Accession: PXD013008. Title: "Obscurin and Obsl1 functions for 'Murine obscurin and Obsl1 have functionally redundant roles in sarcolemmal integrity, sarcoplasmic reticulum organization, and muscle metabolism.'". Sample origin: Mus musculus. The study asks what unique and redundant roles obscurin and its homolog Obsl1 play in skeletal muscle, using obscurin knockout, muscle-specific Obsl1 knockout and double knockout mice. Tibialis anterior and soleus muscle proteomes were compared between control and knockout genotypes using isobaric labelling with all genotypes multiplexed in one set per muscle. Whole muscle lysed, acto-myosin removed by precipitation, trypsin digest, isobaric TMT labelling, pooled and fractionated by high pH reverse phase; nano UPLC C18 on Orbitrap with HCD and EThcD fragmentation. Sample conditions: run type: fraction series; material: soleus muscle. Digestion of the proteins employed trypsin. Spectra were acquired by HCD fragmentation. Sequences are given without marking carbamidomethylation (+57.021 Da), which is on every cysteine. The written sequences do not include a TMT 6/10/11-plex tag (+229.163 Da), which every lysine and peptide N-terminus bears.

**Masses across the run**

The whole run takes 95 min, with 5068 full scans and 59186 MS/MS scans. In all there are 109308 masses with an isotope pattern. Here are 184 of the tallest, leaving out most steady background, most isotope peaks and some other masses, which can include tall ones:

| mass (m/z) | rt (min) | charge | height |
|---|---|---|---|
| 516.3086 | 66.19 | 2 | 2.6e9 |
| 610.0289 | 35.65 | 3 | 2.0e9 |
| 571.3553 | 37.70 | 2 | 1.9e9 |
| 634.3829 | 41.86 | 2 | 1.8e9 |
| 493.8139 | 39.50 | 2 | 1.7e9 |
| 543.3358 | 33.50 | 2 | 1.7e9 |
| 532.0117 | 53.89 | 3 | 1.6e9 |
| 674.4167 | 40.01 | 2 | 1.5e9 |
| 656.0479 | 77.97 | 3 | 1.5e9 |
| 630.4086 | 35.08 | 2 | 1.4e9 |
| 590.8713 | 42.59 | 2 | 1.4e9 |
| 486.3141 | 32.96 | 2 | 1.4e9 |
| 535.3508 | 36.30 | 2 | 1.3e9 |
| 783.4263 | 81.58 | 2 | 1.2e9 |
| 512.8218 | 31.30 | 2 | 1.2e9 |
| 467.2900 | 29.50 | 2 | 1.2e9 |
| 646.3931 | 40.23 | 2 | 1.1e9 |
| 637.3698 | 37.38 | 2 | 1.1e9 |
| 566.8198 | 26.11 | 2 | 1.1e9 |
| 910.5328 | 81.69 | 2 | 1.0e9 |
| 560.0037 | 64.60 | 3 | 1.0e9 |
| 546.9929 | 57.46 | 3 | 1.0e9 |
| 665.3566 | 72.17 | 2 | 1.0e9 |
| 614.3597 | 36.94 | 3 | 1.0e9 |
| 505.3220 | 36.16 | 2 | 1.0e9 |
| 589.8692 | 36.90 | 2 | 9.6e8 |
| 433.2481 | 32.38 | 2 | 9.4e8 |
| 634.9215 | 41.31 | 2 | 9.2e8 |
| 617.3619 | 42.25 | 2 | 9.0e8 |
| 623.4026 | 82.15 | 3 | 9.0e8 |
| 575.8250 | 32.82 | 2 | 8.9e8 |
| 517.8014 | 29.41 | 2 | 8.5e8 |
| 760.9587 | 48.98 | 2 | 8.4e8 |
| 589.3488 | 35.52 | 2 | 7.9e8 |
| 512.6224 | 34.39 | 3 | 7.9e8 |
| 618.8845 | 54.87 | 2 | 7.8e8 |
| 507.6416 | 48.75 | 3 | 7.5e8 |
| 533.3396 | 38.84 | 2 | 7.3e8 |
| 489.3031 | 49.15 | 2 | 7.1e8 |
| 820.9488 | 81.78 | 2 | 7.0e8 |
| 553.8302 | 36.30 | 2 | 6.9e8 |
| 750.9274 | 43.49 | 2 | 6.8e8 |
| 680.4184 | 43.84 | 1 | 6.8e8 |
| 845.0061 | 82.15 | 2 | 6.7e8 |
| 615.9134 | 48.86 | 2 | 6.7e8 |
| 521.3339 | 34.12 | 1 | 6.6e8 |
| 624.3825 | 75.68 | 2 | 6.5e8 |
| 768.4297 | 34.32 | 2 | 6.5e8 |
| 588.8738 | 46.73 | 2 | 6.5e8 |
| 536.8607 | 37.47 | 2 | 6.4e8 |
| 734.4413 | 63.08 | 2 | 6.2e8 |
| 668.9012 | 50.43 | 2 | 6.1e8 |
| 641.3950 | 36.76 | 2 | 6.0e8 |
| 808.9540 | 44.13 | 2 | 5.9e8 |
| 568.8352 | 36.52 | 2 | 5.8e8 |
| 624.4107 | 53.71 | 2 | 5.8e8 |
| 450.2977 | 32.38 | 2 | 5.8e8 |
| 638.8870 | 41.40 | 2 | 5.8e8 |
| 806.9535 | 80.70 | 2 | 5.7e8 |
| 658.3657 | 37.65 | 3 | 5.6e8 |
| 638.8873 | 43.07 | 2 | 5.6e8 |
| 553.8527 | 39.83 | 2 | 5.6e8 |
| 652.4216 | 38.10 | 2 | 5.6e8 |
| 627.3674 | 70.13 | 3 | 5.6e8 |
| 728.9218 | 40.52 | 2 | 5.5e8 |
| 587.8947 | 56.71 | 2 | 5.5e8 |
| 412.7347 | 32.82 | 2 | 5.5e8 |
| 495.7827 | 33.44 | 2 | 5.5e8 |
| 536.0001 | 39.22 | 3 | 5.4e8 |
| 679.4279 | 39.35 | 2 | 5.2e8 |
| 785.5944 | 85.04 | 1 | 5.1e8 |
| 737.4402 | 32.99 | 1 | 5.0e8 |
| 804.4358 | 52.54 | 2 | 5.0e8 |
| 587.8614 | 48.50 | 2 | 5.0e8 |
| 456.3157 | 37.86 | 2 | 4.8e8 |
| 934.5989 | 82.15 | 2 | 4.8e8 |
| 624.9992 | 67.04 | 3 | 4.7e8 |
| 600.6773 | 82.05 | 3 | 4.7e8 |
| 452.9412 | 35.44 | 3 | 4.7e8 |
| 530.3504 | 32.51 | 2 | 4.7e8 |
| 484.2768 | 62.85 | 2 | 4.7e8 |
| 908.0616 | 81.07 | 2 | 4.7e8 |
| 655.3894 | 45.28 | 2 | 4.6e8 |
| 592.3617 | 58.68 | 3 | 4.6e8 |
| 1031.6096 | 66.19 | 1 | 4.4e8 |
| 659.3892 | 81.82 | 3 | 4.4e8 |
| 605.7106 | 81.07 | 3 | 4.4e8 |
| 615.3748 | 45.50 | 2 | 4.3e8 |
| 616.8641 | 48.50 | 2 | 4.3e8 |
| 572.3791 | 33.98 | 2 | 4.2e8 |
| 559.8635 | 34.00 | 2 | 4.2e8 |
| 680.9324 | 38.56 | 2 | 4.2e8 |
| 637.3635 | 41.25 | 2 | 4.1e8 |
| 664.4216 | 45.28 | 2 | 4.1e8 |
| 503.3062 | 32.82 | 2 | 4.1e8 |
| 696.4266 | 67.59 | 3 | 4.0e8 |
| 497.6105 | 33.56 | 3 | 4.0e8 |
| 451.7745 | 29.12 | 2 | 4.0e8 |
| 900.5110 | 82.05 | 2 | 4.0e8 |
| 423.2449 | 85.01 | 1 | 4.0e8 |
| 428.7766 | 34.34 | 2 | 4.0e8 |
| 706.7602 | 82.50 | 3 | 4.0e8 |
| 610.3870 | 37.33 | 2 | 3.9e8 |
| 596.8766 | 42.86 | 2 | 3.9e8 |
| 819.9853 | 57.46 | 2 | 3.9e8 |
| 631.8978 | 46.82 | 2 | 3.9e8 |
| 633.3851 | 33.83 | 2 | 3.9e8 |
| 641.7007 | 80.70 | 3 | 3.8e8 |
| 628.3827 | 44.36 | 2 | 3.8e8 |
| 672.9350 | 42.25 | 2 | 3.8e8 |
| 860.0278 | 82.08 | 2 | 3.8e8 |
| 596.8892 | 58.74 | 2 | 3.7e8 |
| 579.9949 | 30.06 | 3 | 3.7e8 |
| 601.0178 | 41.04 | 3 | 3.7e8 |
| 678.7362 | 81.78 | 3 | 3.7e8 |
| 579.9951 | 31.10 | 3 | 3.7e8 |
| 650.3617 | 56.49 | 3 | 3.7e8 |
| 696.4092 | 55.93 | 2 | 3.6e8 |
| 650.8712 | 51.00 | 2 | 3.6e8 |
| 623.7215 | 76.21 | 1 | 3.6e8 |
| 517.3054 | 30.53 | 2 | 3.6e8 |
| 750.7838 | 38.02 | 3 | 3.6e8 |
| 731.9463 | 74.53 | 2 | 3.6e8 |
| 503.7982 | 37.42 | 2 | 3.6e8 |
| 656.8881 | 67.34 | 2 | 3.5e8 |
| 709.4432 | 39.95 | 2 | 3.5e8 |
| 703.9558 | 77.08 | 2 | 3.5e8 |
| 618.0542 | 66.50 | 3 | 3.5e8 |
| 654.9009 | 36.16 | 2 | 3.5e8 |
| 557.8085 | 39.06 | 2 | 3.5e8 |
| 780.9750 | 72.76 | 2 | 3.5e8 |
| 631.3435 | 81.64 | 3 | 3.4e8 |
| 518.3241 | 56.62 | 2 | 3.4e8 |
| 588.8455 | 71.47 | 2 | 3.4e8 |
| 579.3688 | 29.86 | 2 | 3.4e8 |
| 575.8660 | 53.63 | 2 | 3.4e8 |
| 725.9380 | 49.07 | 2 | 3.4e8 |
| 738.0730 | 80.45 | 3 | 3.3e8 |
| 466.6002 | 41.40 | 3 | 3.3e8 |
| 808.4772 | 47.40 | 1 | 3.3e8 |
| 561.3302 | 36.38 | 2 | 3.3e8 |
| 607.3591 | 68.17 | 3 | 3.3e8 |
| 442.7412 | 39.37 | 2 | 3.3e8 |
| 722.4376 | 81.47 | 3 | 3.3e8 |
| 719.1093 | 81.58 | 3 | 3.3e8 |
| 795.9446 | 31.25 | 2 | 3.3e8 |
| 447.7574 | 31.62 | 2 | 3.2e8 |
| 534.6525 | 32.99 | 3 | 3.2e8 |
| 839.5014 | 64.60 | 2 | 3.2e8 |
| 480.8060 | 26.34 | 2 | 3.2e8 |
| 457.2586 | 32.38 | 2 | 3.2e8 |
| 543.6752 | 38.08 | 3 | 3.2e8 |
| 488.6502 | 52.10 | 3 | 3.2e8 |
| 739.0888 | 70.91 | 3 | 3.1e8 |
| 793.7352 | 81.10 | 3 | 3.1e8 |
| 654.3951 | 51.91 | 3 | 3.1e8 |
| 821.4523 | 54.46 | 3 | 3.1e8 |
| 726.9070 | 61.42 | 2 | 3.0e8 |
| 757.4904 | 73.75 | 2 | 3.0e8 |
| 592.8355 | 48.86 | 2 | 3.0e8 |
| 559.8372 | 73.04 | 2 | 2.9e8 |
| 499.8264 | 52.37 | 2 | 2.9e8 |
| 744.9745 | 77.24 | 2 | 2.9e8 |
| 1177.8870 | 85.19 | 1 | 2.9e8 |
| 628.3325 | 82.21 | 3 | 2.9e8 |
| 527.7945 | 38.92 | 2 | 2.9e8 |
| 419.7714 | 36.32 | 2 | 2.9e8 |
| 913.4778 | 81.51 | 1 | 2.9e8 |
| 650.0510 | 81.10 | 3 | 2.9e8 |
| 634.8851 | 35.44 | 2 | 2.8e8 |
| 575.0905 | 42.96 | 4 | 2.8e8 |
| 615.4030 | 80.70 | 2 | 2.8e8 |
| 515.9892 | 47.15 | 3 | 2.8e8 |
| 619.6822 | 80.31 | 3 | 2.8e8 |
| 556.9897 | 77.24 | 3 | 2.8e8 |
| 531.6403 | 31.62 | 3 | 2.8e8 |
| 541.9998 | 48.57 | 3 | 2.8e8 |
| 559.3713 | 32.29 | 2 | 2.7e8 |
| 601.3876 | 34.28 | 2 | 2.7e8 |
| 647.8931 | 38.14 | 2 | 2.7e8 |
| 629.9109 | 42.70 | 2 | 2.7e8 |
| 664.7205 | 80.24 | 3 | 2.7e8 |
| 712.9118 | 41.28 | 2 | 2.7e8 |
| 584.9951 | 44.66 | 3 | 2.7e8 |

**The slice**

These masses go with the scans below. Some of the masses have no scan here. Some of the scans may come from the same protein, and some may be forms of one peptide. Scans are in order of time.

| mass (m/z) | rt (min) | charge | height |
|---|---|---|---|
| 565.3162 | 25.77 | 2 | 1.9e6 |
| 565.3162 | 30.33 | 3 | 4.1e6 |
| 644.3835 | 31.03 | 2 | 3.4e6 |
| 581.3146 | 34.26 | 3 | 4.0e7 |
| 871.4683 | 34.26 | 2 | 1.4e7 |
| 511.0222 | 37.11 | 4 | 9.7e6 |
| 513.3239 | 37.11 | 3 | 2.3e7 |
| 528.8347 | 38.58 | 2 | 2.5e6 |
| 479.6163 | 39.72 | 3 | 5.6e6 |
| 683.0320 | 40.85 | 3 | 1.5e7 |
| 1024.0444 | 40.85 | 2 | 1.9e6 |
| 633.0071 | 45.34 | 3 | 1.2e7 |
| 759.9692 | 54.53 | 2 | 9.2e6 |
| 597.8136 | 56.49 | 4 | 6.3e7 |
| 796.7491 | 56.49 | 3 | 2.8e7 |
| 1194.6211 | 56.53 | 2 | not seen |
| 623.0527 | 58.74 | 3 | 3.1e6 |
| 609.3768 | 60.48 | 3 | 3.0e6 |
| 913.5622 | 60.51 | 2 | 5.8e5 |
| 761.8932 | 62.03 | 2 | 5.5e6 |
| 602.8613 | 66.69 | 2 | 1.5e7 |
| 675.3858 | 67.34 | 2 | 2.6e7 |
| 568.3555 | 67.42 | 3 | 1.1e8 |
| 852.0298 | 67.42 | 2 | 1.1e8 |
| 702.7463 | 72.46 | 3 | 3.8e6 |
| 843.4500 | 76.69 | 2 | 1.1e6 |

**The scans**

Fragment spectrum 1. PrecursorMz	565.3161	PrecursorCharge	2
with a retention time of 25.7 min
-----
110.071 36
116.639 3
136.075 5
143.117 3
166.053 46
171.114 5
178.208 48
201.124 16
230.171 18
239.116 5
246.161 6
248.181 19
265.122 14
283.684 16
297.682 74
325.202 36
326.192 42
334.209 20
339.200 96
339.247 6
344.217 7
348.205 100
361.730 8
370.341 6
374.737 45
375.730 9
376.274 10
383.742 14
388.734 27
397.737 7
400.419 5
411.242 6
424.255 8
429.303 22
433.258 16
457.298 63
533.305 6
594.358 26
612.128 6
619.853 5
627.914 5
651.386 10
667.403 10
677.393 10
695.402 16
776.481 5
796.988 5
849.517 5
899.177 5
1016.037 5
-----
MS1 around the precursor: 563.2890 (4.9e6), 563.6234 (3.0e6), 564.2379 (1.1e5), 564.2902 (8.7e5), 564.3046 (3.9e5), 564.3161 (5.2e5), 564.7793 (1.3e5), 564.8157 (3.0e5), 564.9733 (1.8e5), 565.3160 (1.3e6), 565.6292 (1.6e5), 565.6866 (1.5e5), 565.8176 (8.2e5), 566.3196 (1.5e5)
Assignment: GGLHTVAVM[+15.9949] (99%)
Source protein: ATP-dependent 6-phosphofructokinase, muscle type (Pfkm, P47857)
Assignments: 110.07 [imm H], 143.12 [int. GL-CO], 166.05 [y1], 171.11 [int. GL], 201.12 [y2-CH4SO], 230.17 [tag ion], 239.12 [int. HT], 265.12 [y2], 297.68 [b4++], 339.20 [b5-H2O++], 344.22 [b2], 348.21 [b5++], 388.73 [b6-H2O++], 397.74 [b6++], 424.26 [b7-H2O++], 429.30 [a3], 433.26 [b7++], 457.30 [b3], 594.36 [b4], 677.39 [b5-H2O], 695.40 [b5]

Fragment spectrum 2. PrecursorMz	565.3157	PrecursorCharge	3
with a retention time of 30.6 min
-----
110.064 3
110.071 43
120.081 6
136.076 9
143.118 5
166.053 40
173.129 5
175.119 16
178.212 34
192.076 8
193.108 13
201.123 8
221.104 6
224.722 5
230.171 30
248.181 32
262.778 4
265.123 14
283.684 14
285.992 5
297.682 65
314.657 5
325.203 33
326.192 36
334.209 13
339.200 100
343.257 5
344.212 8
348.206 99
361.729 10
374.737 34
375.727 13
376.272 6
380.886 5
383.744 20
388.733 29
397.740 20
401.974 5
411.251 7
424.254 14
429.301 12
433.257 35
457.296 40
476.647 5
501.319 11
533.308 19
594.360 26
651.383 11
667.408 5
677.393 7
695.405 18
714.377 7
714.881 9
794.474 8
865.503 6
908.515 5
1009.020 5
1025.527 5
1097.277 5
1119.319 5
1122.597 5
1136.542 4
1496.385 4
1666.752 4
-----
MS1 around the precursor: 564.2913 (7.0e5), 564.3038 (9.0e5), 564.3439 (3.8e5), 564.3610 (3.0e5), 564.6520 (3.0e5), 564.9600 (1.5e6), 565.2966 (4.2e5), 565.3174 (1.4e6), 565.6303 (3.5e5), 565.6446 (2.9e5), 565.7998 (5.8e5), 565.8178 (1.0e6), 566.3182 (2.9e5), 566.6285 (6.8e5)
Assignment: GGLHTVAVMNVGAPAA (40%)
Source protein: ATP-dependent 6-phosphofructokinase, muscle type (Pfkm, P47857), if the peptide is right
Assignments: 110.07 [imm H], 173.13 [int. TV-CO], 201.12 [int. TV], 230.17 [tag ion], 297.68 [b4++], 339.20 [b5-H2O++], 344.21 [b2], 348.21 [b5++], 388.73 [b6-H2O++], 397.74 [b6++], 424.25 [b7-H2O++], 429.30 [a3], 433.26 [b7++], 457.30 [b3], 594.36 [b4], 667.41 [a5], 677.39 [b5-H2O], 695.41 [b5], 794.47 [b6], 865.50 [b7]

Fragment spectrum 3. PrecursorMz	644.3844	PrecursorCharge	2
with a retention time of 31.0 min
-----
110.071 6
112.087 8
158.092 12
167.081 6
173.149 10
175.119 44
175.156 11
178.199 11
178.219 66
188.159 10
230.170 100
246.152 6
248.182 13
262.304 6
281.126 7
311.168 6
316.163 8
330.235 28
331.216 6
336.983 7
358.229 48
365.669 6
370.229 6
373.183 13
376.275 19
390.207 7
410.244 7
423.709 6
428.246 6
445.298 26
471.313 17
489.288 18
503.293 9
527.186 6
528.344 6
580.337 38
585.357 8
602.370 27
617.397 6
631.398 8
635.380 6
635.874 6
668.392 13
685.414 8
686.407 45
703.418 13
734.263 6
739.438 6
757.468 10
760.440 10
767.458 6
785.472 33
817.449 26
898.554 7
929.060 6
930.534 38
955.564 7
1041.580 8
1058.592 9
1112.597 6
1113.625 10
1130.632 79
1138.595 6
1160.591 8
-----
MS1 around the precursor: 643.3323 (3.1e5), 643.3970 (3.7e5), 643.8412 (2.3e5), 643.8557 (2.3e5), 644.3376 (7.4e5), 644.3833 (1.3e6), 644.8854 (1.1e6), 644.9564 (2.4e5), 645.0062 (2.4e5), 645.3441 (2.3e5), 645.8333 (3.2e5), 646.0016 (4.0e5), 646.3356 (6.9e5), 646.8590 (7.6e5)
Assignment: QLGGTVIGSAR (99%)
Source protein: ATP-dependent 6-phosphofructokinase, muscle type (Pfkm, P47857)
Assignments: 112.09 [imm R-NH3], 158.09 [y1-NH3], 175.12 [y1], 230.17 [tag ion], 246.15 [y2], 316.16 [y3-NH3], 330.24 [a1], 358.23 [b1], 373.18 [y4-NH3], 390.21 [y4], 471.31 [b2], 503.29 [y5], 528.34 [b3], 585.36 [b4], 602.37 [y6], 635.38 [precursor-H2O++], 635.87 [precursor-NH3++], 668.39 [b5-H2O], 686.41 [b5], 703.42 [y7], 760.44 [y8], 767.46 [b6-H2O], 785.47 [b6], 817.45 [y9], 898.55 [b7], 930.53 [y10], 955.56 [b8], 1113.63 [b10]

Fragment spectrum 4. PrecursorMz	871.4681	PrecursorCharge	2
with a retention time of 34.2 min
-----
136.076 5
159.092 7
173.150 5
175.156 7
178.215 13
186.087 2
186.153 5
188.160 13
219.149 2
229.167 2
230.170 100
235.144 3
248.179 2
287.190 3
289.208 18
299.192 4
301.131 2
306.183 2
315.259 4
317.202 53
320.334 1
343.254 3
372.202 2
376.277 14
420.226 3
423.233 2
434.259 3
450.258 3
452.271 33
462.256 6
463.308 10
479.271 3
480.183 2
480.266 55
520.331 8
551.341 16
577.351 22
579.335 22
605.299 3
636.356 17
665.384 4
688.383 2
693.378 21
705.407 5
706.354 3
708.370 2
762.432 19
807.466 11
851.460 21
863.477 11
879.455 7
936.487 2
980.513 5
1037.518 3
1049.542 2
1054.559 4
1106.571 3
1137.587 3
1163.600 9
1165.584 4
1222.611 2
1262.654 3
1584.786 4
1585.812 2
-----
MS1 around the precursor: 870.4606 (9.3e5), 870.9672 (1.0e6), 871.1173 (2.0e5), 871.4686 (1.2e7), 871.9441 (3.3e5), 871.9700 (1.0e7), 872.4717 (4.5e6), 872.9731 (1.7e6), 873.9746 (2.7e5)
Assignment: SYVGGWTGQGGSK (99%)
Source protein: ATP-dependent 6-phosphofructokinase, muscle type (Pfkm, P47857)
Assignments: 136.08 [imm Y], 159.09 [imm W], 186.09 [int. GQ], 230.17 [tag ion], 289.21 [a1], 301.13 [int. GGW], 317.20 [b1], 376.28 [y1], 423.23 [y7-H2O++], 452.27 [a2], 462.26 [b2-H2O], 463.31 [y2], 480.27 [b2], 520.33 [y3], 551.34 [a3], 577.35 [y4], 579.34 [b3], 636.36 [b4], 665.38 [a5], 688.38 [y5-NH3], 693.38 [b5], 705.41 [y5], 762.43 [y6], 851.46 [a6], 863.48 [y7], 879.46 [b6], 980.51 [b7], 1037.52 [b8], 1106.57 [y9], 1137.59 [a9], 1163.60 [y10], 1165.58 [b9], 1222.61 [b10], 1262.65 [y11]

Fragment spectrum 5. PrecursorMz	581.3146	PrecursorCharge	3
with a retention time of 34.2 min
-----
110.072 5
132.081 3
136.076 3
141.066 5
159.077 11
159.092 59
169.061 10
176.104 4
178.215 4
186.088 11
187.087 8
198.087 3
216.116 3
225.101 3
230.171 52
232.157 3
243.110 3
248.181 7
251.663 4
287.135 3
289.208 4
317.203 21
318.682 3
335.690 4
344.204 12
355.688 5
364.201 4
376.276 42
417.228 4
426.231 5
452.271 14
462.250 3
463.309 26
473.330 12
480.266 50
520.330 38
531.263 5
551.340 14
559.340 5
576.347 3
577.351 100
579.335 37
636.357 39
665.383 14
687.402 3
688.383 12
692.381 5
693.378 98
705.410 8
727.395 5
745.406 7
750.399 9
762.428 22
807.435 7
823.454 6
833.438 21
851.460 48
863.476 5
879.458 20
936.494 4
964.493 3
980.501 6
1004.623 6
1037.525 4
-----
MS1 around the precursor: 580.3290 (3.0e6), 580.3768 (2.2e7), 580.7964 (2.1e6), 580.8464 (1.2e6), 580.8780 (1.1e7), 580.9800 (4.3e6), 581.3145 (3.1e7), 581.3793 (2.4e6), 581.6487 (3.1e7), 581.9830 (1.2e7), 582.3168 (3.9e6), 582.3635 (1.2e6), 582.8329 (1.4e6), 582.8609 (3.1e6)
The same neutral mass as scan 4, in a different charge state and at about the same time. Recurring here: scan 4's b8, y1, y2, y3, y4, y5, y6 and y7.
Assignment: SYVGGWTGQGGSK (99%)
Source protein: ATP-dependent 6-phosphofructokinase, muscle type (Pfkm, P47857)
Assignments: 136.08 [imm Y], 141.07 [int. TG-H2O], 159.08 [int. TG], 159.09 [imm W], 186.09 [int. GQ], 230.17 [tag ion], 232.16 [y2++], 243.11 [int. GQG], 251.66 [y3-H2O++], 287.14 [int. TGQ], 289.21 [a1], 317.20 [b1], 344.20 [y5-H2O++], 376.28 [y1], 452.27 [a2], 463.31 [y2], 480.27 [b2], 520.33 [y3], 551.34 [a3], 559.34 [y4-H2O], 577.35 [y4], 579.34 [b3], 636.36 [b4], 665.38 [a5], 687.40 [y5-H2O], 688.38 [y5-NH3], 693.38 [b5], 705.41 [y5], 745.41 [y6-NH3], 762.43 [y6], 851.46 [a6], 863.48 [y7], 879.46 [b6], 980.50 [b7], 1037.53 [b8]

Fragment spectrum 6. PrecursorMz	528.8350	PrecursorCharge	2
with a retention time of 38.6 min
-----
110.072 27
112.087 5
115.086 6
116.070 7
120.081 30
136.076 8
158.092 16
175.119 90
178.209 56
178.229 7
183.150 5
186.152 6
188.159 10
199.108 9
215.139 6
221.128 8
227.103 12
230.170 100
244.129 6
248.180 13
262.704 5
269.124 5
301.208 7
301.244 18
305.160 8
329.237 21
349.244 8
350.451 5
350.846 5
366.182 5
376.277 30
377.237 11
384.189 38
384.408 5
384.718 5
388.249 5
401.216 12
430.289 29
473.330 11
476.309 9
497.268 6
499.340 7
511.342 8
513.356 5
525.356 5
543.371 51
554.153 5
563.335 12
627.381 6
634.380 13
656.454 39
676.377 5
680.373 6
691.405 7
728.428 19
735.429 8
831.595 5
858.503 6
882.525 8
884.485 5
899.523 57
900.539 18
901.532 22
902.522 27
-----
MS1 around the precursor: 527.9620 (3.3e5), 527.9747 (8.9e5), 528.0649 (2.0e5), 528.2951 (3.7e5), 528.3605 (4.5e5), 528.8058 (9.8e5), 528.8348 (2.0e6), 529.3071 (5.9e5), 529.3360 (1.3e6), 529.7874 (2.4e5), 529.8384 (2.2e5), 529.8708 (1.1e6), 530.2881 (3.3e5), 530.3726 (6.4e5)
Assignment: VTLLPER (40%)
Source protein: Protein Niban 1 (Niban1, Q3UW53), if the peptide is right
Assignments: 112.09 [imm R-NH3], 158.09 [y1-NH3], 175.12 [y1], 230.17 [tag ion], 301.24 [a1], 329.24 [b1], 384.19 [y3-NH3], 401.22 [y3], 430.29 [b2], 497.27 [y4-NH3], 525.36 [b3-H2O], 543.37 [b3], 627.38 [y5], 656.45 [b4], 728.43 [y6]

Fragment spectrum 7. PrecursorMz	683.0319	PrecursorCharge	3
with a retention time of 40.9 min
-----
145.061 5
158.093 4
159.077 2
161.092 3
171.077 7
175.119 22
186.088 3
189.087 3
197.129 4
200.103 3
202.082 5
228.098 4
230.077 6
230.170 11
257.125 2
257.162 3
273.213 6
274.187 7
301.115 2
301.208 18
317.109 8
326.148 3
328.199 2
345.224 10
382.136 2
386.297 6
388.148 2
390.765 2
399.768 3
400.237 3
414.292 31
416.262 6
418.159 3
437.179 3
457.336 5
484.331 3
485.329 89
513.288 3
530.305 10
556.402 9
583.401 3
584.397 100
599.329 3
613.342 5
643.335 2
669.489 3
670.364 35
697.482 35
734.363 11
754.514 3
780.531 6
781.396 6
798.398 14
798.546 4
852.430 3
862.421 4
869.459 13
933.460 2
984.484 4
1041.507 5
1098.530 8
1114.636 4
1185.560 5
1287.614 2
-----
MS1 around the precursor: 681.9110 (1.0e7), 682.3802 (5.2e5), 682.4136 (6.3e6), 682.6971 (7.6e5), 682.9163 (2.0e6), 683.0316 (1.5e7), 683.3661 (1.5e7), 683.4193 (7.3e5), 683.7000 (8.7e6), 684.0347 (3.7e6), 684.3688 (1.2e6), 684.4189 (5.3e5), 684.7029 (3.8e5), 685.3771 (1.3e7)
Assignment: AIAVLTSGGDAQGM[+15.9949]NAAVR (99%)
Source protein: ATP-dependent 6-phosphofructokinase, muscle type (Pfkm, P47857)
Assignments: 145.06 [int. SG], 158.09 [y1-NH3], 161.09 [int. TS-CO], 171.08 [int. TS-H2O], 175.12 [y1], 186.09 [int. QG], 189.09 [int. TS], 200.10 [int. AQ], 202.08 [int. SGG], 230.08 [int. GGD], 230.17 [tag ion], 257.13 [int. AQG], 257.16 [y2-NH3], 273.21 [a1], 274.19 [y2], 301.12 [int. GGDA], 301.21 [b1], 317.11 [int. SGGD], 328.20 [y3-NH3], 345.22 [y3], 386.30 [a2], 414.29 [b2], 416.26 [y4], 457.34 [a3], 485.33 [b3], 530.31 [y5], 556.40 [a4], 584.40 [b4], 613.34 [y6-CH4SO], 669.49 [a5], 670.36 [y7-CH4SO], 697.48 [b5], 734.36 [y7], 862.42 [y8], 869.46 [y9-CH4SO], 933.46 [y9], 984.48 [y10-CH4SO], 1041.51 [y11-CH4SO], 1098.53 [y12-CH4SO], 1114.64 [b10], 1185.56 [y13-CH4SO]

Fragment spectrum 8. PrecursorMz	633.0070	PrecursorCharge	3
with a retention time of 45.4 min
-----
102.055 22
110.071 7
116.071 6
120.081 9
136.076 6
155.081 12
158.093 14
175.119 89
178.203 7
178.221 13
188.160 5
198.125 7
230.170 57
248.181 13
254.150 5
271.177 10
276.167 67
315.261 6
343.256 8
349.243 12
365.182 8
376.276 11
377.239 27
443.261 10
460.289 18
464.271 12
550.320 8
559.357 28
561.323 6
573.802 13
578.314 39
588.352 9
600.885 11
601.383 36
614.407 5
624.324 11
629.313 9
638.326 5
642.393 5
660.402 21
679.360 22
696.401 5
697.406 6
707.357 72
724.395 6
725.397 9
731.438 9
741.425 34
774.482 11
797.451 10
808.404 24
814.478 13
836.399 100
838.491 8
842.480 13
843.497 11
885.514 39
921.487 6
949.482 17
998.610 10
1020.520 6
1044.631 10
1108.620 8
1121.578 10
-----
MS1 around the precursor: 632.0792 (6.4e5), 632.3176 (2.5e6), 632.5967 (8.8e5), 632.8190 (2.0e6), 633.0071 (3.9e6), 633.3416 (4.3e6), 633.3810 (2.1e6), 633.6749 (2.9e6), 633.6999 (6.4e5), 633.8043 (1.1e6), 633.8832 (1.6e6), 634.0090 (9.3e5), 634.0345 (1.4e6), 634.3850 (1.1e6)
Assignment: AWHGGCLALAELGRR selected as M+1 (45%)
Source protein: Tubulin-specific chaperone D (Tbcd, Q8BYA0), if the peptide is right
Assignments: 102.06 [imm E], 110.07 [imm H], 158.09 [y1-NH3], 175.12 [y1], 443.26 [y8++], 797.45 [y7-NH3], 814.48 [y7], 885.51 [y8]

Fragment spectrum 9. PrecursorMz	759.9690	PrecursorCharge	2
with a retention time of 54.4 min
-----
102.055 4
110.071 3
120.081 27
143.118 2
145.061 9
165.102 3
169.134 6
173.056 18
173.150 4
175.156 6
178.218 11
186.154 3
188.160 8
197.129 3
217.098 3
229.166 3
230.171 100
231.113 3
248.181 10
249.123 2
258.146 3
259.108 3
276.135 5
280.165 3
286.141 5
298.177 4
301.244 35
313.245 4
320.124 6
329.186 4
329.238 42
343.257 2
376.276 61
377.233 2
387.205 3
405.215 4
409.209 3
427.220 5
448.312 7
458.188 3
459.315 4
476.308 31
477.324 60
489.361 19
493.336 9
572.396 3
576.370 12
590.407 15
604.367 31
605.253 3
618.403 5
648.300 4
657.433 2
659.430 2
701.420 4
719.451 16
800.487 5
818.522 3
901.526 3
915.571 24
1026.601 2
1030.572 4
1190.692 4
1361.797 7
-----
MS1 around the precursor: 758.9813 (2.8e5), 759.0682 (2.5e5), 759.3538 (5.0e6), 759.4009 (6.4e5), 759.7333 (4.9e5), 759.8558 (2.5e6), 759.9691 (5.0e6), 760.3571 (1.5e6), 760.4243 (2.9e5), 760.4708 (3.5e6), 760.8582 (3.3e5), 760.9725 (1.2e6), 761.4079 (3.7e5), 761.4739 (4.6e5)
Assignment: VFQPVTELK (99%)
Source protein: ATP-dependent 6-phosphofructokinase, muscle type (Pfkm, P47857)
Assignments: 102.06 [imm E], 120.08 [imm F], 169.13 [int. PV-CO], 197.13 [int. PV], 230.17 [tag ion], 276.14 [int. FQ], 280.17 [int. PVT-H2O], 298.18 [int. PVT], 301.24 [a1], 329.24 [b1], 376.28 [y1], 427.22 [int. PVTE], 448.31 [a2], 476.31 [b2], 489.36 [y2], 576.37 [a3], 604.37 [b3], 618.40 [y3], 701.42 [b4], 719.45 [y4], 800.49 [b5], 818.52 [y5], 915.57 [y6], 1026.60 [y7-NH3], 1030.57 [b7], 1190.69 [y8]

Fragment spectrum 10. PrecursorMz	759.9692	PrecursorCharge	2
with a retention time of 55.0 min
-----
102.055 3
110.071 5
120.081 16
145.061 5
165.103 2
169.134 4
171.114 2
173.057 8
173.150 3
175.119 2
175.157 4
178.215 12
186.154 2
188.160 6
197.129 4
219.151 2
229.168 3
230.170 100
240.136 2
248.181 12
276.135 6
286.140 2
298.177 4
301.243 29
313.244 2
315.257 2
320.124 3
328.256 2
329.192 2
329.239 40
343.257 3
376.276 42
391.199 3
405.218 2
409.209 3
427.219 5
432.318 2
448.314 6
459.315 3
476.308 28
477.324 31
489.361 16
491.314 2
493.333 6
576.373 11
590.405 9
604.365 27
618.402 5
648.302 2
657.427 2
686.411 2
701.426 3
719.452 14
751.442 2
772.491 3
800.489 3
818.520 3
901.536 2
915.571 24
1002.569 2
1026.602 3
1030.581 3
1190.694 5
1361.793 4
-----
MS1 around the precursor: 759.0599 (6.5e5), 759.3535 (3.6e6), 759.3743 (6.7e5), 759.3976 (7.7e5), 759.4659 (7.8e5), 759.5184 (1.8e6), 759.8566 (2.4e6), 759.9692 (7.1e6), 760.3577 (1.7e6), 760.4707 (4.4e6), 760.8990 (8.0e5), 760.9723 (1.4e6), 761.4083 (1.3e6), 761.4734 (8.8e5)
Same precursor as scan 9. The peaks in common include that scan's b7, y1, y2, y3, y4, y5, y6 and y8.
Assignment: VFQPVTELK (99%)
Source protein: ATP-dependent 6-phosphofructokinase, muscle type (Pfkm, P47857)
Assignments: 102.06 [imm E], 120.08 [imm F], 169.13 [int. PV-CO], 197.13 [int. PV], 230.17 [tag ion], 276.14 [int. FQ], 298.18 [int. PVT], 301.24 [a1], 329.24 [b1], 376.28 [y1], 427.22 [int. PVTE], 448.31 [a2], 476.31 [b2], 489.36 [y2], 576.37 [a3], 604.37 [b3], 618.40 [y3], 701.43 [b4], 719.45 [y4], 772.49 [a5], 800.49 [b5], 818.52 [y5], 901.54 [b6], 915.57 [y6], 1026.60 [y7-NH3], 1030.58 [b7], 1190.69 [y8]

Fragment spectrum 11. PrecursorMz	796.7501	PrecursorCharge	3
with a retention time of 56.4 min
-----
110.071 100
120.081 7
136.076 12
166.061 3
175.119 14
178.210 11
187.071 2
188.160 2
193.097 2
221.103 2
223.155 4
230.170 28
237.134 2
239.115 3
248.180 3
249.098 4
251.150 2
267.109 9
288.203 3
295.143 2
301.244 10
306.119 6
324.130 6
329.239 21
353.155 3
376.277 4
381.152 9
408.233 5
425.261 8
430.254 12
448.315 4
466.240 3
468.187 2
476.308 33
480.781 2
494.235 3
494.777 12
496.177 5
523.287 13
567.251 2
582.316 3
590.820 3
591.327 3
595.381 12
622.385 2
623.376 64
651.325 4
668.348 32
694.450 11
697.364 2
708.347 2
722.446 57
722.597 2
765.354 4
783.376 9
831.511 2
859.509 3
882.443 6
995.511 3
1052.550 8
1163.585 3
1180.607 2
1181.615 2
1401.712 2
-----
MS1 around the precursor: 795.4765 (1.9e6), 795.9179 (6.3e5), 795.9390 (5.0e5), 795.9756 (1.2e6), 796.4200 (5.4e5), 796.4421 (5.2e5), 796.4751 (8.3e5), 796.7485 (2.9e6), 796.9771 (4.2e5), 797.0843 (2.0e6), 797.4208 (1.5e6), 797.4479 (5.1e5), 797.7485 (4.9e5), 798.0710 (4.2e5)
Assignment: VFFVHEGYQGLVDGGEHIR (99%)
Source protein: ATP-dependent 6-phosphofructokinase, muscle type (Pfkm, P47857)
Assignments: 110.07 [imm H], 120.08 [imm F], 136.08 [imm Y], 175.12 [y1], 187.07 [int. EG], 223.16 [int. HI-CO], 230.17 [tag ion], 237.13 [int. VH], 239.12 [int. HE-CO], 249.10 [int. HE-H2O], 251.15 [int. HI], 267.11 [int. HE], 288.20 [y2], 295.14 [int. FF], 301.24 [a1], 306.12 [int. HEG-H2O], 324.13 [int. HEG], 329.24 [b1], 381.15 [int. GGEH], 408.23 [y3-NH3], 425.26 [y3], 430.25 [b5++], 448.32 [a2], 476.31 [b2], 494.78 [b6++], 523.29 [b7++], 595.38 [a3], 623.38 [b3], 651.33 [y6-NH3], 668.35 [y6], 694.45 [a4], 697.36 [b10++], 722.45 [b4], 783.38 [y7], 831.51 [a5], 859.51 [b5], 882.44 [y8], 1052.55 [y10], 1163.59 [y11-NH3], 1180.61 [y11], 1181.62 [y11 13C]

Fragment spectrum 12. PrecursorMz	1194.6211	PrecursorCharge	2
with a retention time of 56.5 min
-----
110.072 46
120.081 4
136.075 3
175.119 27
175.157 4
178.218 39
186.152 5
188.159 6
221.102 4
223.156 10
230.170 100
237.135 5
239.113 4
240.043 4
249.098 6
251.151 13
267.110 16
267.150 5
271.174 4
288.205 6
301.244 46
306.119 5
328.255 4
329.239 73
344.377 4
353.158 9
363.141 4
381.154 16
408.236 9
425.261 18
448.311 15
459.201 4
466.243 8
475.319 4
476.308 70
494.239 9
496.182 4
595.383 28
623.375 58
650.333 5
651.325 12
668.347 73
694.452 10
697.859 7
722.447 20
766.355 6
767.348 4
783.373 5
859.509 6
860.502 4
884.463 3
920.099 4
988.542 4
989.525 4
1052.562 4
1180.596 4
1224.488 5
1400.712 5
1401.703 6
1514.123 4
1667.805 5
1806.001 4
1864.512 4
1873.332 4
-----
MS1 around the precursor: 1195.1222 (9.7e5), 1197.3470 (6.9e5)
The same neutral mass as scan 11, at another charge and at about the same time. Shared peaks include scan 11's b5, y1, y2, y3, y6, y7, y10 and y11.
Assignment: VFFVHEGYQGLVDGGEHIR (99%)
Source protein: ATP-dependent 6-phosphofructokinase, muscle type (Pfkm, P47857)
Assignments: 110.07 [imm H], 120.08 [imm F], 136.08 [imm Y], 175.12 [y1], 223.16 [int. HI-CO], 230.17 [tag ion], 237.14 [int. VH], 239.11 [int. HE-CO], 249.10 [int. HE-H2O], 251.15 [int. HI], 267.11 [int. HE], 271.17 [y2-NH3], 288.21 [y2], 301.24 [a1], 329.24 [b1], 381.15 [int. GGEH], 408.24 [y3-NH3], 425.26 [y3], 448.31 [a2], 476.31 [b2], 595.38 [a3], 623.38 [b3], 650.33 [y6-H2O], 651.33 [y6-NH3], 668.35 [y6], 694.45 [a4], 722.45 [b4], 766.36 [y7-NH3], 783.37 [y7], 859.51 [b5], 988.54 [b6], 1052.56 [y10], 1180.60 [y11], 1400.71 [y13]

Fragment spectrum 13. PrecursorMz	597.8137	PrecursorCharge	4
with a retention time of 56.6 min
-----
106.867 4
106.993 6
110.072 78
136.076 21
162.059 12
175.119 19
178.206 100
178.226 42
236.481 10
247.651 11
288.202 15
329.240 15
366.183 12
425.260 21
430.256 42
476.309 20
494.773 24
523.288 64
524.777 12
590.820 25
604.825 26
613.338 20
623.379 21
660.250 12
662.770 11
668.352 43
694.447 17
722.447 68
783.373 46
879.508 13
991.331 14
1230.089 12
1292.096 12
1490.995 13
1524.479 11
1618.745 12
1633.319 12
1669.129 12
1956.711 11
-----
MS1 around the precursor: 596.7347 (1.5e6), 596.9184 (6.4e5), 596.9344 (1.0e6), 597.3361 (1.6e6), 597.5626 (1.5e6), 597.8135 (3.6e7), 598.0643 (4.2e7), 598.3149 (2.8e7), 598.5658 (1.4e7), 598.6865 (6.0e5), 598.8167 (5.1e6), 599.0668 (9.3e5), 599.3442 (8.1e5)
Same neutral mass as scan 12, in a different charge state and at about the same time. Recurring here: that scan's b2, b3, b4, y1, y2, y3, y6 and y7.
Assignment: VFFVHEGYQGLVDGGEHIR (99%)
Source protein: ATP-dependent 6-phosphofructokinase, muscle type (Pfkm, P47857)
Assignments: 110.07 [imm H], 136.08 [imm Y], 175.12 [y1], 288.20 [y2], 329.24 [b1], 425.26 [y3], 430.26 [b5++], 476.31 [b2], 494.77 [b6++], 523.29 [b7++], 604.83 [b8++], 623.38 [b3], 668.35 [y6], 694.45 [a4], 722.45 [b4], 783.37 [y7]

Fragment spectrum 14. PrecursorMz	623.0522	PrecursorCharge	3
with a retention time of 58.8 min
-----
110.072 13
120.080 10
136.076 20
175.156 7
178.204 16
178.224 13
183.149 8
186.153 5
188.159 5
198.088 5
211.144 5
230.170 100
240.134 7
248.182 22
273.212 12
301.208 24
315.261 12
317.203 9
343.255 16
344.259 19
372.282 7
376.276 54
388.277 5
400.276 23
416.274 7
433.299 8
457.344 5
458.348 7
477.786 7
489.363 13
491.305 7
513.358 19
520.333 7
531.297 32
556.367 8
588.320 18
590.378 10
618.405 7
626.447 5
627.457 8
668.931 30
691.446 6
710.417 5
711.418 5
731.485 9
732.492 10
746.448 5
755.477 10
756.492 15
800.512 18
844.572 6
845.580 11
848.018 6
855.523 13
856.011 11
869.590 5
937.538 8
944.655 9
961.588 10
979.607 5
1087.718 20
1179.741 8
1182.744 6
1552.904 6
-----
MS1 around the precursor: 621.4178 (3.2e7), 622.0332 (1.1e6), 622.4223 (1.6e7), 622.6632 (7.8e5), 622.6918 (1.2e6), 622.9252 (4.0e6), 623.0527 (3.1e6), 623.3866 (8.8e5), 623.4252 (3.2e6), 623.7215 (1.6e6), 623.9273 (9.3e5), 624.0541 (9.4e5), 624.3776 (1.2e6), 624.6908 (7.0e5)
Assignment: SVDGPIRLPIVDK (99%)
Source protein: Eukaryotic peptide chain release factor GTP-binding subunit ERF3A (Gspt1, Q8R050)
Assignments: 230.17 [tag ion], 317.20 [b1], 376.28 [y1], 388.28 [a2], 416.27 [b2], 477.79 [b7++], 491.31 [y2], 531.30 [b3], 588.32 [b4], 590.38 [y3], 668.93 [y10++], 746.45 [b12++], 800.51 [y5], 937.54 [b7-NH3]

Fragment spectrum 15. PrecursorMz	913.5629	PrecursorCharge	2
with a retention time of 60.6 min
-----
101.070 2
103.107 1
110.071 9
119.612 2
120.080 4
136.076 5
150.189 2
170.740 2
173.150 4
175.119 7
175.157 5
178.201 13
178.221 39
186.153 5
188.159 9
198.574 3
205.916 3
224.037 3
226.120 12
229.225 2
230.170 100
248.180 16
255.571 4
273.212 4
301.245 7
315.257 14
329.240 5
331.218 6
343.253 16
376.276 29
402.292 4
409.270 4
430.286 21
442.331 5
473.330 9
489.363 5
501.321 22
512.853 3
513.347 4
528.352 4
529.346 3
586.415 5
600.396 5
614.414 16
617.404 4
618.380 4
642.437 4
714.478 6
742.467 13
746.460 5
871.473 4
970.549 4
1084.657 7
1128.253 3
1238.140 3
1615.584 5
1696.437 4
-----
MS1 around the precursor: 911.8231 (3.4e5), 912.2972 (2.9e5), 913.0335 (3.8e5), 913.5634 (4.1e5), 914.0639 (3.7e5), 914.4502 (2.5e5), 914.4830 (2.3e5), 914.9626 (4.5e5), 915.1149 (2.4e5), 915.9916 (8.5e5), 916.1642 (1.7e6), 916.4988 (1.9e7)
Assignment: LSALQPQIEQLK (99%)
Source protein: Dystrophin (Dmd, P11531)
Assignments: 101.07 [imm Q], 230.17 [tag ion], 315.26 [a1], 343.25 [b1], 376.28 [y1], 402.29 [a2], 430.29 [b2], 473.33 [a3], 489.36 [y2], 501.32 [b3], 586.42 [a4], 600.40 [y3-NH3], 614.41 [b4], 742.47 [b5], 746.46 [y4], 1084.66 [y7]

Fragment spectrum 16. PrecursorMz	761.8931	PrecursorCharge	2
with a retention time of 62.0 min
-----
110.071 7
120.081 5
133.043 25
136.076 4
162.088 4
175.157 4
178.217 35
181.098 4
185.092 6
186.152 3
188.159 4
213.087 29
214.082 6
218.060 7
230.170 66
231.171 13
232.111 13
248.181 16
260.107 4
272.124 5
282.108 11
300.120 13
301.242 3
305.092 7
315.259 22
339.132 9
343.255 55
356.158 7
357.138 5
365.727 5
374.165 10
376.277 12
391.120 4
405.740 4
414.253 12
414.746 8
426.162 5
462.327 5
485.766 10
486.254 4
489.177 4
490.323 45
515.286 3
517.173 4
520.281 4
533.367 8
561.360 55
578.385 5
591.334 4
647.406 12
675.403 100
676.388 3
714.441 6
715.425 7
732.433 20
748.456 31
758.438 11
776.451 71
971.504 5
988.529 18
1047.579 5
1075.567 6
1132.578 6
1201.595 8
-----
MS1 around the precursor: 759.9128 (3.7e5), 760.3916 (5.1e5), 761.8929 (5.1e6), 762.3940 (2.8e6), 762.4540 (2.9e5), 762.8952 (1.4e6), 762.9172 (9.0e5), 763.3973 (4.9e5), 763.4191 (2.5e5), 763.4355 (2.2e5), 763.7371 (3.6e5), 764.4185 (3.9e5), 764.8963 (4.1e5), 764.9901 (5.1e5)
Assignment: IFANTPDSGCVL (99%)
Source protein: ATP-dependent 6-phosphofructokinase, muscle type (Pfkm, P47857)
Assignments: 120.08 [imm F], 133.04 [imm C(cam)], 185.09 [int. PD-CO], 213.09 [int. PD], 218.06 [int. GC], 230.17 [tag ion], 231.17 [y2], 232.11 [int. CV-CO], 260.11 [int. CV], 282.11 [int. PDS-H2O], 300.12 [int. PDS], 305.09 [int. SGC], 315.26 [a1], 343.26 [b1], 357.14 [int. PDSG], 462.33 [a2], 490.32 [b2], 517.17 [int. PDSGC], 533.37 [a3], 561.36 [b3], 647.41 [a4], 675.40 [b4], 748.46 [a5], 758.44 [b5-H2O], 776.45 [b5], 971.50 [b7-NH3], 988.53 [b7], 1075.57 [b8], 1132.58 [b9]

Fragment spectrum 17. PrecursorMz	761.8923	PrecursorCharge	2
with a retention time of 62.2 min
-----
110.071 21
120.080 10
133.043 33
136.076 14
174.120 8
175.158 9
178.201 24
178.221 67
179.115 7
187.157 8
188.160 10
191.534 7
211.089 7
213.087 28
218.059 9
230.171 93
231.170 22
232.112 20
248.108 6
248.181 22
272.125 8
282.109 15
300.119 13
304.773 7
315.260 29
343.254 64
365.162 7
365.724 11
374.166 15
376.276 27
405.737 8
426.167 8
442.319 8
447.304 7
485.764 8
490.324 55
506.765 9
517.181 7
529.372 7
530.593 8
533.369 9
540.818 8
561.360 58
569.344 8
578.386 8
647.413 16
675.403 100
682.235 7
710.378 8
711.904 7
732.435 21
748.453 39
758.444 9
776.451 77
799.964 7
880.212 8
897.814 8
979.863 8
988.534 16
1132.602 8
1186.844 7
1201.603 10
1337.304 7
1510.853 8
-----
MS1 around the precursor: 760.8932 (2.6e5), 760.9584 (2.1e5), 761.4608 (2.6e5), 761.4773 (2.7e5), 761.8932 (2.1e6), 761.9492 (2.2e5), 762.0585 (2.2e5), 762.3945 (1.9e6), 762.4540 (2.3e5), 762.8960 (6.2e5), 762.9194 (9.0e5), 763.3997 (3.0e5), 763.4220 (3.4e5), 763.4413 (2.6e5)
The same precursor as scan 16 and at about the same time. Recurring here: scan 16's b1, b2, b3, b4, b5, b7 and y2.
Assignment: IFANTPDSGCVL (99%)
Source protein: ATP-dependent 6-phosphofructokinase, muscle type (Pfkm, P47857)
Assignments: 120.08 [imm F], 133.04 [imm C(cam)], 230.17 [tag ion], 231.17 [y2], 282.11 [int. PDS-H2O], 300.12 [int. PDS], 315.26 [a1], 343.25 [b1], 490.32 [b2], 533.37 [a3], 561.36 [b3], 675.40 [b4], 748.45 [a5], 758.44 [b5-H2O], 776.45 [b5], 988.53 [b7]

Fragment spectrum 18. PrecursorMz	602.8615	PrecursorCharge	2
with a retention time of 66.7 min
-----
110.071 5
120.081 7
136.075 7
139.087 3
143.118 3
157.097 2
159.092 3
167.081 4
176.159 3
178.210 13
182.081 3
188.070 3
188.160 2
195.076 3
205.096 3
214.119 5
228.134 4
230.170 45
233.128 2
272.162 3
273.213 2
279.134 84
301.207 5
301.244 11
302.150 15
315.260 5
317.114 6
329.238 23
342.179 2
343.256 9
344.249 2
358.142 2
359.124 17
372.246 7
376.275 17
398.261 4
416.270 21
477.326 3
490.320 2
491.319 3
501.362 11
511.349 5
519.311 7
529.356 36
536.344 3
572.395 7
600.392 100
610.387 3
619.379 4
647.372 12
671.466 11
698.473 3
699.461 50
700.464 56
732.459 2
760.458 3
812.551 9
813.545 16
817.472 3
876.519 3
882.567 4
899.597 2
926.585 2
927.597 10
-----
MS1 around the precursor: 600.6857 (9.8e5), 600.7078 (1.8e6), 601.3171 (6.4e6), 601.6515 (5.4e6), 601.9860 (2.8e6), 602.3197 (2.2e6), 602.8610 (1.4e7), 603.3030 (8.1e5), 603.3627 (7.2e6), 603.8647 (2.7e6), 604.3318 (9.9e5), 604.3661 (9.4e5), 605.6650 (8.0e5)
Assignment: VSLAVLNPY (99%)
Source protein: ATP synthase peripheral stalk subunit OSCP, mitochondrial (Atp5po, Q9DB20)
Assignments: 136.08 [imm Y], 182.08 [y1], 228.13 [int. LN], 230.17 [tag ion], 272.16 [int. SLA], 279.13 [y2], 301.24 [a1], 329.24 [b1], 398.26 [b2-H2O], 416.27 [b2], 501.36 [a3], 511.35 [b3-H2O], 529.36 [b3], 572.40 [a4], 600.39 [b4], 671.47 [a5], 699.46 [b5], 812.55 [b6], 926.59 [b7]

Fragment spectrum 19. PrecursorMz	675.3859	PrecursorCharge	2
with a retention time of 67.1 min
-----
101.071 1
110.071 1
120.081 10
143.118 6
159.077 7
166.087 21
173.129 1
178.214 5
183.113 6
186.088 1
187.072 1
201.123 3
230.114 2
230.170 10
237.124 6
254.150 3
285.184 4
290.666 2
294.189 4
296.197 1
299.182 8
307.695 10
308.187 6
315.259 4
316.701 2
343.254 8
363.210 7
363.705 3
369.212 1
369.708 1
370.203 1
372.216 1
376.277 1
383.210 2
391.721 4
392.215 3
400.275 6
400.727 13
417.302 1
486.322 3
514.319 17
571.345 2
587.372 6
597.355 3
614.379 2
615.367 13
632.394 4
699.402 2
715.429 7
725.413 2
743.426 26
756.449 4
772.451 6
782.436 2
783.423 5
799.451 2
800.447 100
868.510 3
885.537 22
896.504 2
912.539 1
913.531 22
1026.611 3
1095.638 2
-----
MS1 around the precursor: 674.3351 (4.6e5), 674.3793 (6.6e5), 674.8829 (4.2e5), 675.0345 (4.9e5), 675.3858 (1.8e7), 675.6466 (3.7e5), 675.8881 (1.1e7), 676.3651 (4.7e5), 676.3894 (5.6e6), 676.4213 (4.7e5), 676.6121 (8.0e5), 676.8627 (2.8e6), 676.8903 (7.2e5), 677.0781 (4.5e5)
Assignment: LGNTQGIISAF (99%)
Source protein: ATP synthase peripheral stalk subunit OSCP, mitochondrial (Atp5po, Q9DB20)
Assignments: 101.07 [imm Q], 120.08 [imm F], 159.08 [int. SA], 166.09 [y1], 173.13 [int. IS-CO], 183.11 [int. IS-H2O], 186.09 [int. QG], 201.12 [int. IS], 230.11 [int. TQ], 230.17 [tag ion], 237.12 [y2], 315.26 [a1], 343.25 [b1], 400.28 [b2], 486.32 [a3], 514.32 [b3], 587.37 [a4], 597.36 [b4-H2O], 615.37 [b4], 715.43 [a5], 725.41 [b5-H2O], 743.43 [b5], 772.45 [a6], 782.44 [b6-H2O], 783.42 [b6-NH3], 800.45 [b6], 885.54 [a7], 896.50 [b7-NH3], 913.53 [b7], 1026.61 [b8], 1095.64 [b9-H2O]

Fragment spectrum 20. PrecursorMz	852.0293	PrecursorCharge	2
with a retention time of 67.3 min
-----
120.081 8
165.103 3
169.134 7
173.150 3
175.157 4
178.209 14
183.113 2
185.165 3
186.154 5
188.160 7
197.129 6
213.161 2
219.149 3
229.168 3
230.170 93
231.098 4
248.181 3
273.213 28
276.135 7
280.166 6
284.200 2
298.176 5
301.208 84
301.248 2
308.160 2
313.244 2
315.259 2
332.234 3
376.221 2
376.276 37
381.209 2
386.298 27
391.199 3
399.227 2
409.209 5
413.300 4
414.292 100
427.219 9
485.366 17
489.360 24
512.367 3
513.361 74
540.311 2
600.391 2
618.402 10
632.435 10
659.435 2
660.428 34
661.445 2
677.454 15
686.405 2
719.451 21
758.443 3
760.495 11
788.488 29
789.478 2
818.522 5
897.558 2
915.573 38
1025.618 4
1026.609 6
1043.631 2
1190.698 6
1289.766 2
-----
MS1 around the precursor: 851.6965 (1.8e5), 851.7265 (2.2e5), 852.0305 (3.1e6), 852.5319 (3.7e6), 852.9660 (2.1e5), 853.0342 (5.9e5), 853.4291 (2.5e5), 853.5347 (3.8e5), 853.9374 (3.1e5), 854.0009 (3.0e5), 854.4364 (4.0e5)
Compared with scan 10, the neutral mass is about 184.12 Da heavier. Shared peaks include that scan's y1, y2, y3, y4, y5, y6 and y8. Shifted by that mass: scan 10's b1 to 513.36 (b3 here), b2 to 660.43 (b4 here), b3 to 788.49 (b5 here).
Assignment: ALVFQPVTELK (99%)
Source protein: ATP-dependent 6-phosphofructokinase, muscle type (Pfkm, P47857)
Assignments: 120.08 [imm F], 169.13 [int. PV-CO], 185.17 [int. LV-CO], 197.13 [int. PV], 213.16 [int. LV], 230.17 [tag ion], 231.10 [int. TE], 273.21 [a1], 276.14 [int. FQ], 280.17 [int. PVT-H2O], 298.18 [int. PVT], 301.21 [b1], 376.28 [y1], 386.30 [a2], 414.29 [b2], 427.22 [int. PVTE], 485.37 [a3], 489.36 [y2], 513.36 [b3], 600.39 [y3-H2O], 618.40 [y3], 632.44 [a4], 660.43 [b4], 719.45 [y4], 760.50 [a5], 788.49 [b5], 818.52 [y5], 897.56 [y6-H2O], 915.57 [y6], 1025.62 [y7-H2O], 1026.61 [y7-NH3], 1043.63 [y7], 1190.70 [y8], 1289.77 [y9]

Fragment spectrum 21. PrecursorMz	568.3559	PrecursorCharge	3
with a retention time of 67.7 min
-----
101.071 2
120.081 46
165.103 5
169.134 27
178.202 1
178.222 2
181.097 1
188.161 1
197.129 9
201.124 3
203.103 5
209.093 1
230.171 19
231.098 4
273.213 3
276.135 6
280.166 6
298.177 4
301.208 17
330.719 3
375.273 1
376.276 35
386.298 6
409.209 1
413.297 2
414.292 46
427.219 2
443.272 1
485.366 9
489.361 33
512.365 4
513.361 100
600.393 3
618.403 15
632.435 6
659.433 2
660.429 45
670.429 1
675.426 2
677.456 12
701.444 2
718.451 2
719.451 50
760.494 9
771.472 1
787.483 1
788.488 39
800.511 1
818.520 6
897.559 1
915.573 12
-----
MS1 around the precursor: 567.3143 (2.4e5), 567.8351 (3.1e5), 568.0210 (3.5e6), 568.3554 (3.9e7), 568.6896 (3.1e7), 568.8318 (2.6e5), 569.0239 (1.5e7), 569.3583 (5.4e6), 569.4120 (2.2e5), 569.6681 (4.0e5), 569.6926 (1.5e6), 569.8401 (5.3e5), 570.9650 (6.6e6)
Same neutral mass as scan 20, in a different charge state and at about the same time. Recurring here: scan 20's b4, b5, y1, y2, y3, y4, y5 and y6.
Assignment: ALVFQPVTELK (99%)
Source protein: ATP-dependent 6-phosphofructokinase, muscle type (Pfkm, P47857)
Assignments: 101.07 [imm Q], 120.08 [imm F], 169.13 [int. PV-CO], 197.13 [int. PV], 201.12 [int. VT], 203.10 [int. TE-CO], 230.17 [tag ion], 231.10 [int. TE], 273.21 [a1], 276.14 [int. FQ], 280.17 [int. PVT-H2O], 298.18 [int. PVT], 301.21 [b1], 376.28 [y1], 386.30 [a2], 414.29 [b2], 427.22 [int. PVTE], 485.37 [a3], 489.36 [y2], 513.36 [b3], 600.39 [y3-H2O], 618.40 [y3], 632.44 [a4], 660.43 [b4], 701.44 [y4-H2O], 719.45 [y4], 760.49 [a5], 788.49 [b5], 800.51 [y5-H2O], 818.52 [y5], 897.56 [y6-H2O], 915.57 [y6]

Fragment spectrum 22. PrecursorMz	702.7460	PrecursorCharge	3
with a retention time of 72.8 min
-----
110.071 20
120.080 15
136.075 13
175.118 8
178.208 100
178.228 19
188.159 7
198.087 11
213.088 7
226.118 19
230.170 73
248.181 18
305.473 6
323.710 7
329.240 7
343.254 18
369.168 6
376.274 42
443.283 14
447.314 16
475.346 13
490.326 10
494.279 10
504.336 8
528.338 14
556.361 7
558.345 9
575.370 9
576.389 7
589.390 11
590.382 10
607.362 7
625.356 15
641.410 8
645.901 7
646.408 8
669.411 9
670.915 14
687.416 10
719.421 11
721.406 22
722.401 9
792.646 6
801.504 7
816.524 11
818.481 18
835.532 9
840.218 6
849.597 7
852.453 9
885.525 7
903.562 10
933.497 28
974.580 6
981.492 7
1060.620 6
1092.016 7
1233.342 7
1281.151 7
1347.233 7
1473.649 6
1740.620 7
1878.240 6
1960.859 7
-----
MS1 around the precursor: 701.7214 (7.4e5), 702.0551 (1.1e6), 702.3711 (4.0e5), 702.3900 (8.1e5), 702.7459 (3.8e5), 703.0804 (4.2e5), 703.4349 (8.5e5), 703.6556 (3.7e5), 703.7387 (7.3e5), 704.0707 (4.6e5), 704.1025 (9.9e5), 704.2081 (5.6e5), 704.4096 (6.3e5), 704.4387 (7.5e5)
Assignment: IFVGGLSANTVVEDVK (99%)
Source protein: RNA-binding protein Musashi homolog 2 (Msi2, Q920Q6)
Assignments: 120.08 [imm F], 230.17 [tag ion], 343.25 [b1], 376.27 [y1], 475.35 [y2], 490.33 [b2], 589.39 [b3], 590.38 [y3], 646.41 [b4], 719.42 [y4], 722.40 [y12-NH3++], 816.52 [b6], 818.48 [y5], 885.53 [b7-H2O], 903.56 [b7], 974.58 [b8]

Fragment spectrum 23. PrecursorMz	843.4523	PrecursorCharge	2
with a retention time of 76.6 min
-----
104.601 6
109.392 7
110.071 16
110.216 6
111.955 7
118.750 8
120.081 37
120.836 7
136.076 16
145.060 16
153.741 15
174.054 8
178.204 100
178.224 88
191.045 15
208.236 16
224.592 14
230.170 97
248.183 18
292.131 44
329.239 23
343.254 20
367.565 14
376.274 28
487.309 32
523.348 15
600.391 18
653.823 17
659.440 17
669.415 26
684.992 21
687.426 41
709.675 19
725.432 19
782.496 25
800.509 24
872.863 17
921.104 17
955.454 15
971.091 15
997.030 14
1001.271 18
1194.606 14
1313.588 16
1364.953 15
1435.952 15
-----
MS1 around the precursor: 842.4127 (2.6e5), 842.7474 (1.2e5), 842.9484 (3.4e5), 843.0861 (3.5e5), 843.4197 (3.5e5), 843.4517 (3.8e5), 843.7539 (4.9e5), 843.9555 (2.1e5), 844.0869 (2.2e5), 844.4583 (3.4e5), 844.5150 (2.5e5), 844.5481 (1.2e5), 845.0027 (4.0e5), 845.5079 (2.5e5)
Assignment: LGSLSLRWHDIC (98%)
Source protein: Dystrophin (Dmd, P11531)
Assignments: 110.07 [imm H], 230.17 [tag ion], 292.13 [y2], 343.25 [b1], 487.31 [b3], 600.39 [b4], 669.42 [b5-H2O], 687.43 [b5], 782.50 [b6-H2O], 800.51 [b6]

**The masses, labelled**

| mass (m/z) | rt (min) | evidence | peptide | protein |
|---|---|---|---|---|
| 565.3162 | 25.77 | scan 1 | GGLHTVAVM[+15.9949] | Pfkm |
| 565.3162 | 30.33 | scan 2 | GGLHTVAVMNVGAPAA (only a guess) | Pfkm, if the peptide is right |
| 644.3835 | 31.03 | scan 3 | QLGGTVIGSAR | Pfkm |
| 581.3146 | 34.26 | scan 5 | SYVGGWTGQGGSK | Pfkm |
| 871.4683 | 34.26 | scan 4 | SYVGGWTGQGGSK | Pfkm |
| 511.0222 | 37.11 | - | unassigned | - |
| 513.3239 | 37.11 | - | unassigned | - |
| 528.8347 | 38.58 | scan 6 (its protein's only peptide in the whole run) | VTLLPER (only a guess) | Niban1, if the peptide is right (rests on one peptide) |
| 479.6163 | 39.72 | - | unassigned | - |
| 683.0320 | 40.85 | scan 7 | AIAVLTSGGDAQGM[+15.9949]NAAVR | Pfkm |
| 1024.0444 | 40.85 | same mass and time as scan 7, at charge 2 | AIAVLTSGGDAQGM[+15.9949]NAAVR | Pfkm |
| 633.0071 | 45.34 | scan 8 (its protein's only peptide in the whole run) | AWHGGCLALAELGRR selected as M+1 (only a guess) | Tbcd, if the peptide is right (rests on one peptide) |
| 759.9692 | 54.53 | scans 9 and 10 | VFQPVTELK | Pfkm |
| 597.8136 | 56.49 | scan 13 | VFFVHEGYQGLVDGGEHIR | Pfkm |
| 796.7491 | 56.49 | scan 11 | VFFVHEGYQGLVDGGEHIR | Pfkm |
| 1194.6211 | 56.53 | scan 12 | VFFVHEGYQGLVDGGEHIR | Pfkm |
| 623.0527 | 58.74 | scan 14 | SVDGPIRLPIVDK | Gspt1 |
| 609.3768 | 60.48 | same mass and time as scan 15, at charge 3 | LSALQPQIEQLK | Dmd |
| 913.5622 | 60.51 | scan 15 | LSALQPQIEQLK | Dmd |
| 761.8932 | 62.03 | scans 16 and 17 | IFANTPDSGCVL | Pfkm |
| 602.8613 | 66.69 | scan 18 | VSLAVLNPY | Atp5po |
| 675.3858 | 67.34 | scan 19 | LGNTQGIISAF | Atp5po |
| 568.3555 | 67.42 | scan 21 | ALVFQPVTELK | Pfkm |
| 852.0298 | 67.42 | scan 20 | ALVFQPVTELK | Pfkm |
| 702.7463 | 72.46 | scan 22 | IFVGGLSANTVVEDVK | Msi2 |
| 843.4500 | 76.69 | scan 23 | LGSLSLRWHDIC | Dmd |

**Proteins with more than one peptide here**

- Scans 1, 3, 4, 5, 7, 9, 10, 11, 12, 13, 16, 17, 20 and 21: 8 peptides of ATP-dependent 6-phosphofructokinase, muscle type (Pfkm, P47857). These scans cover residues 17-35, 48-66, 78-88, 398-406, 454-466, 700-711 and 717-727 of its 780 residues. Scan 2 may belong here too.
- Scans 15 and 23: 2 peptides of Dystrophin (Dmd, P11531). These scans cover residues 882-893 and 2187-2198 of its 3678 residues.
- Scans 18 and 19: 2 peptides of ATP synthase peripheral stalk subunit OSCP, mitochondrial (Atp5po, Q9DB20). These scans cover residues 74-82 and 118-128 of its 213 residues.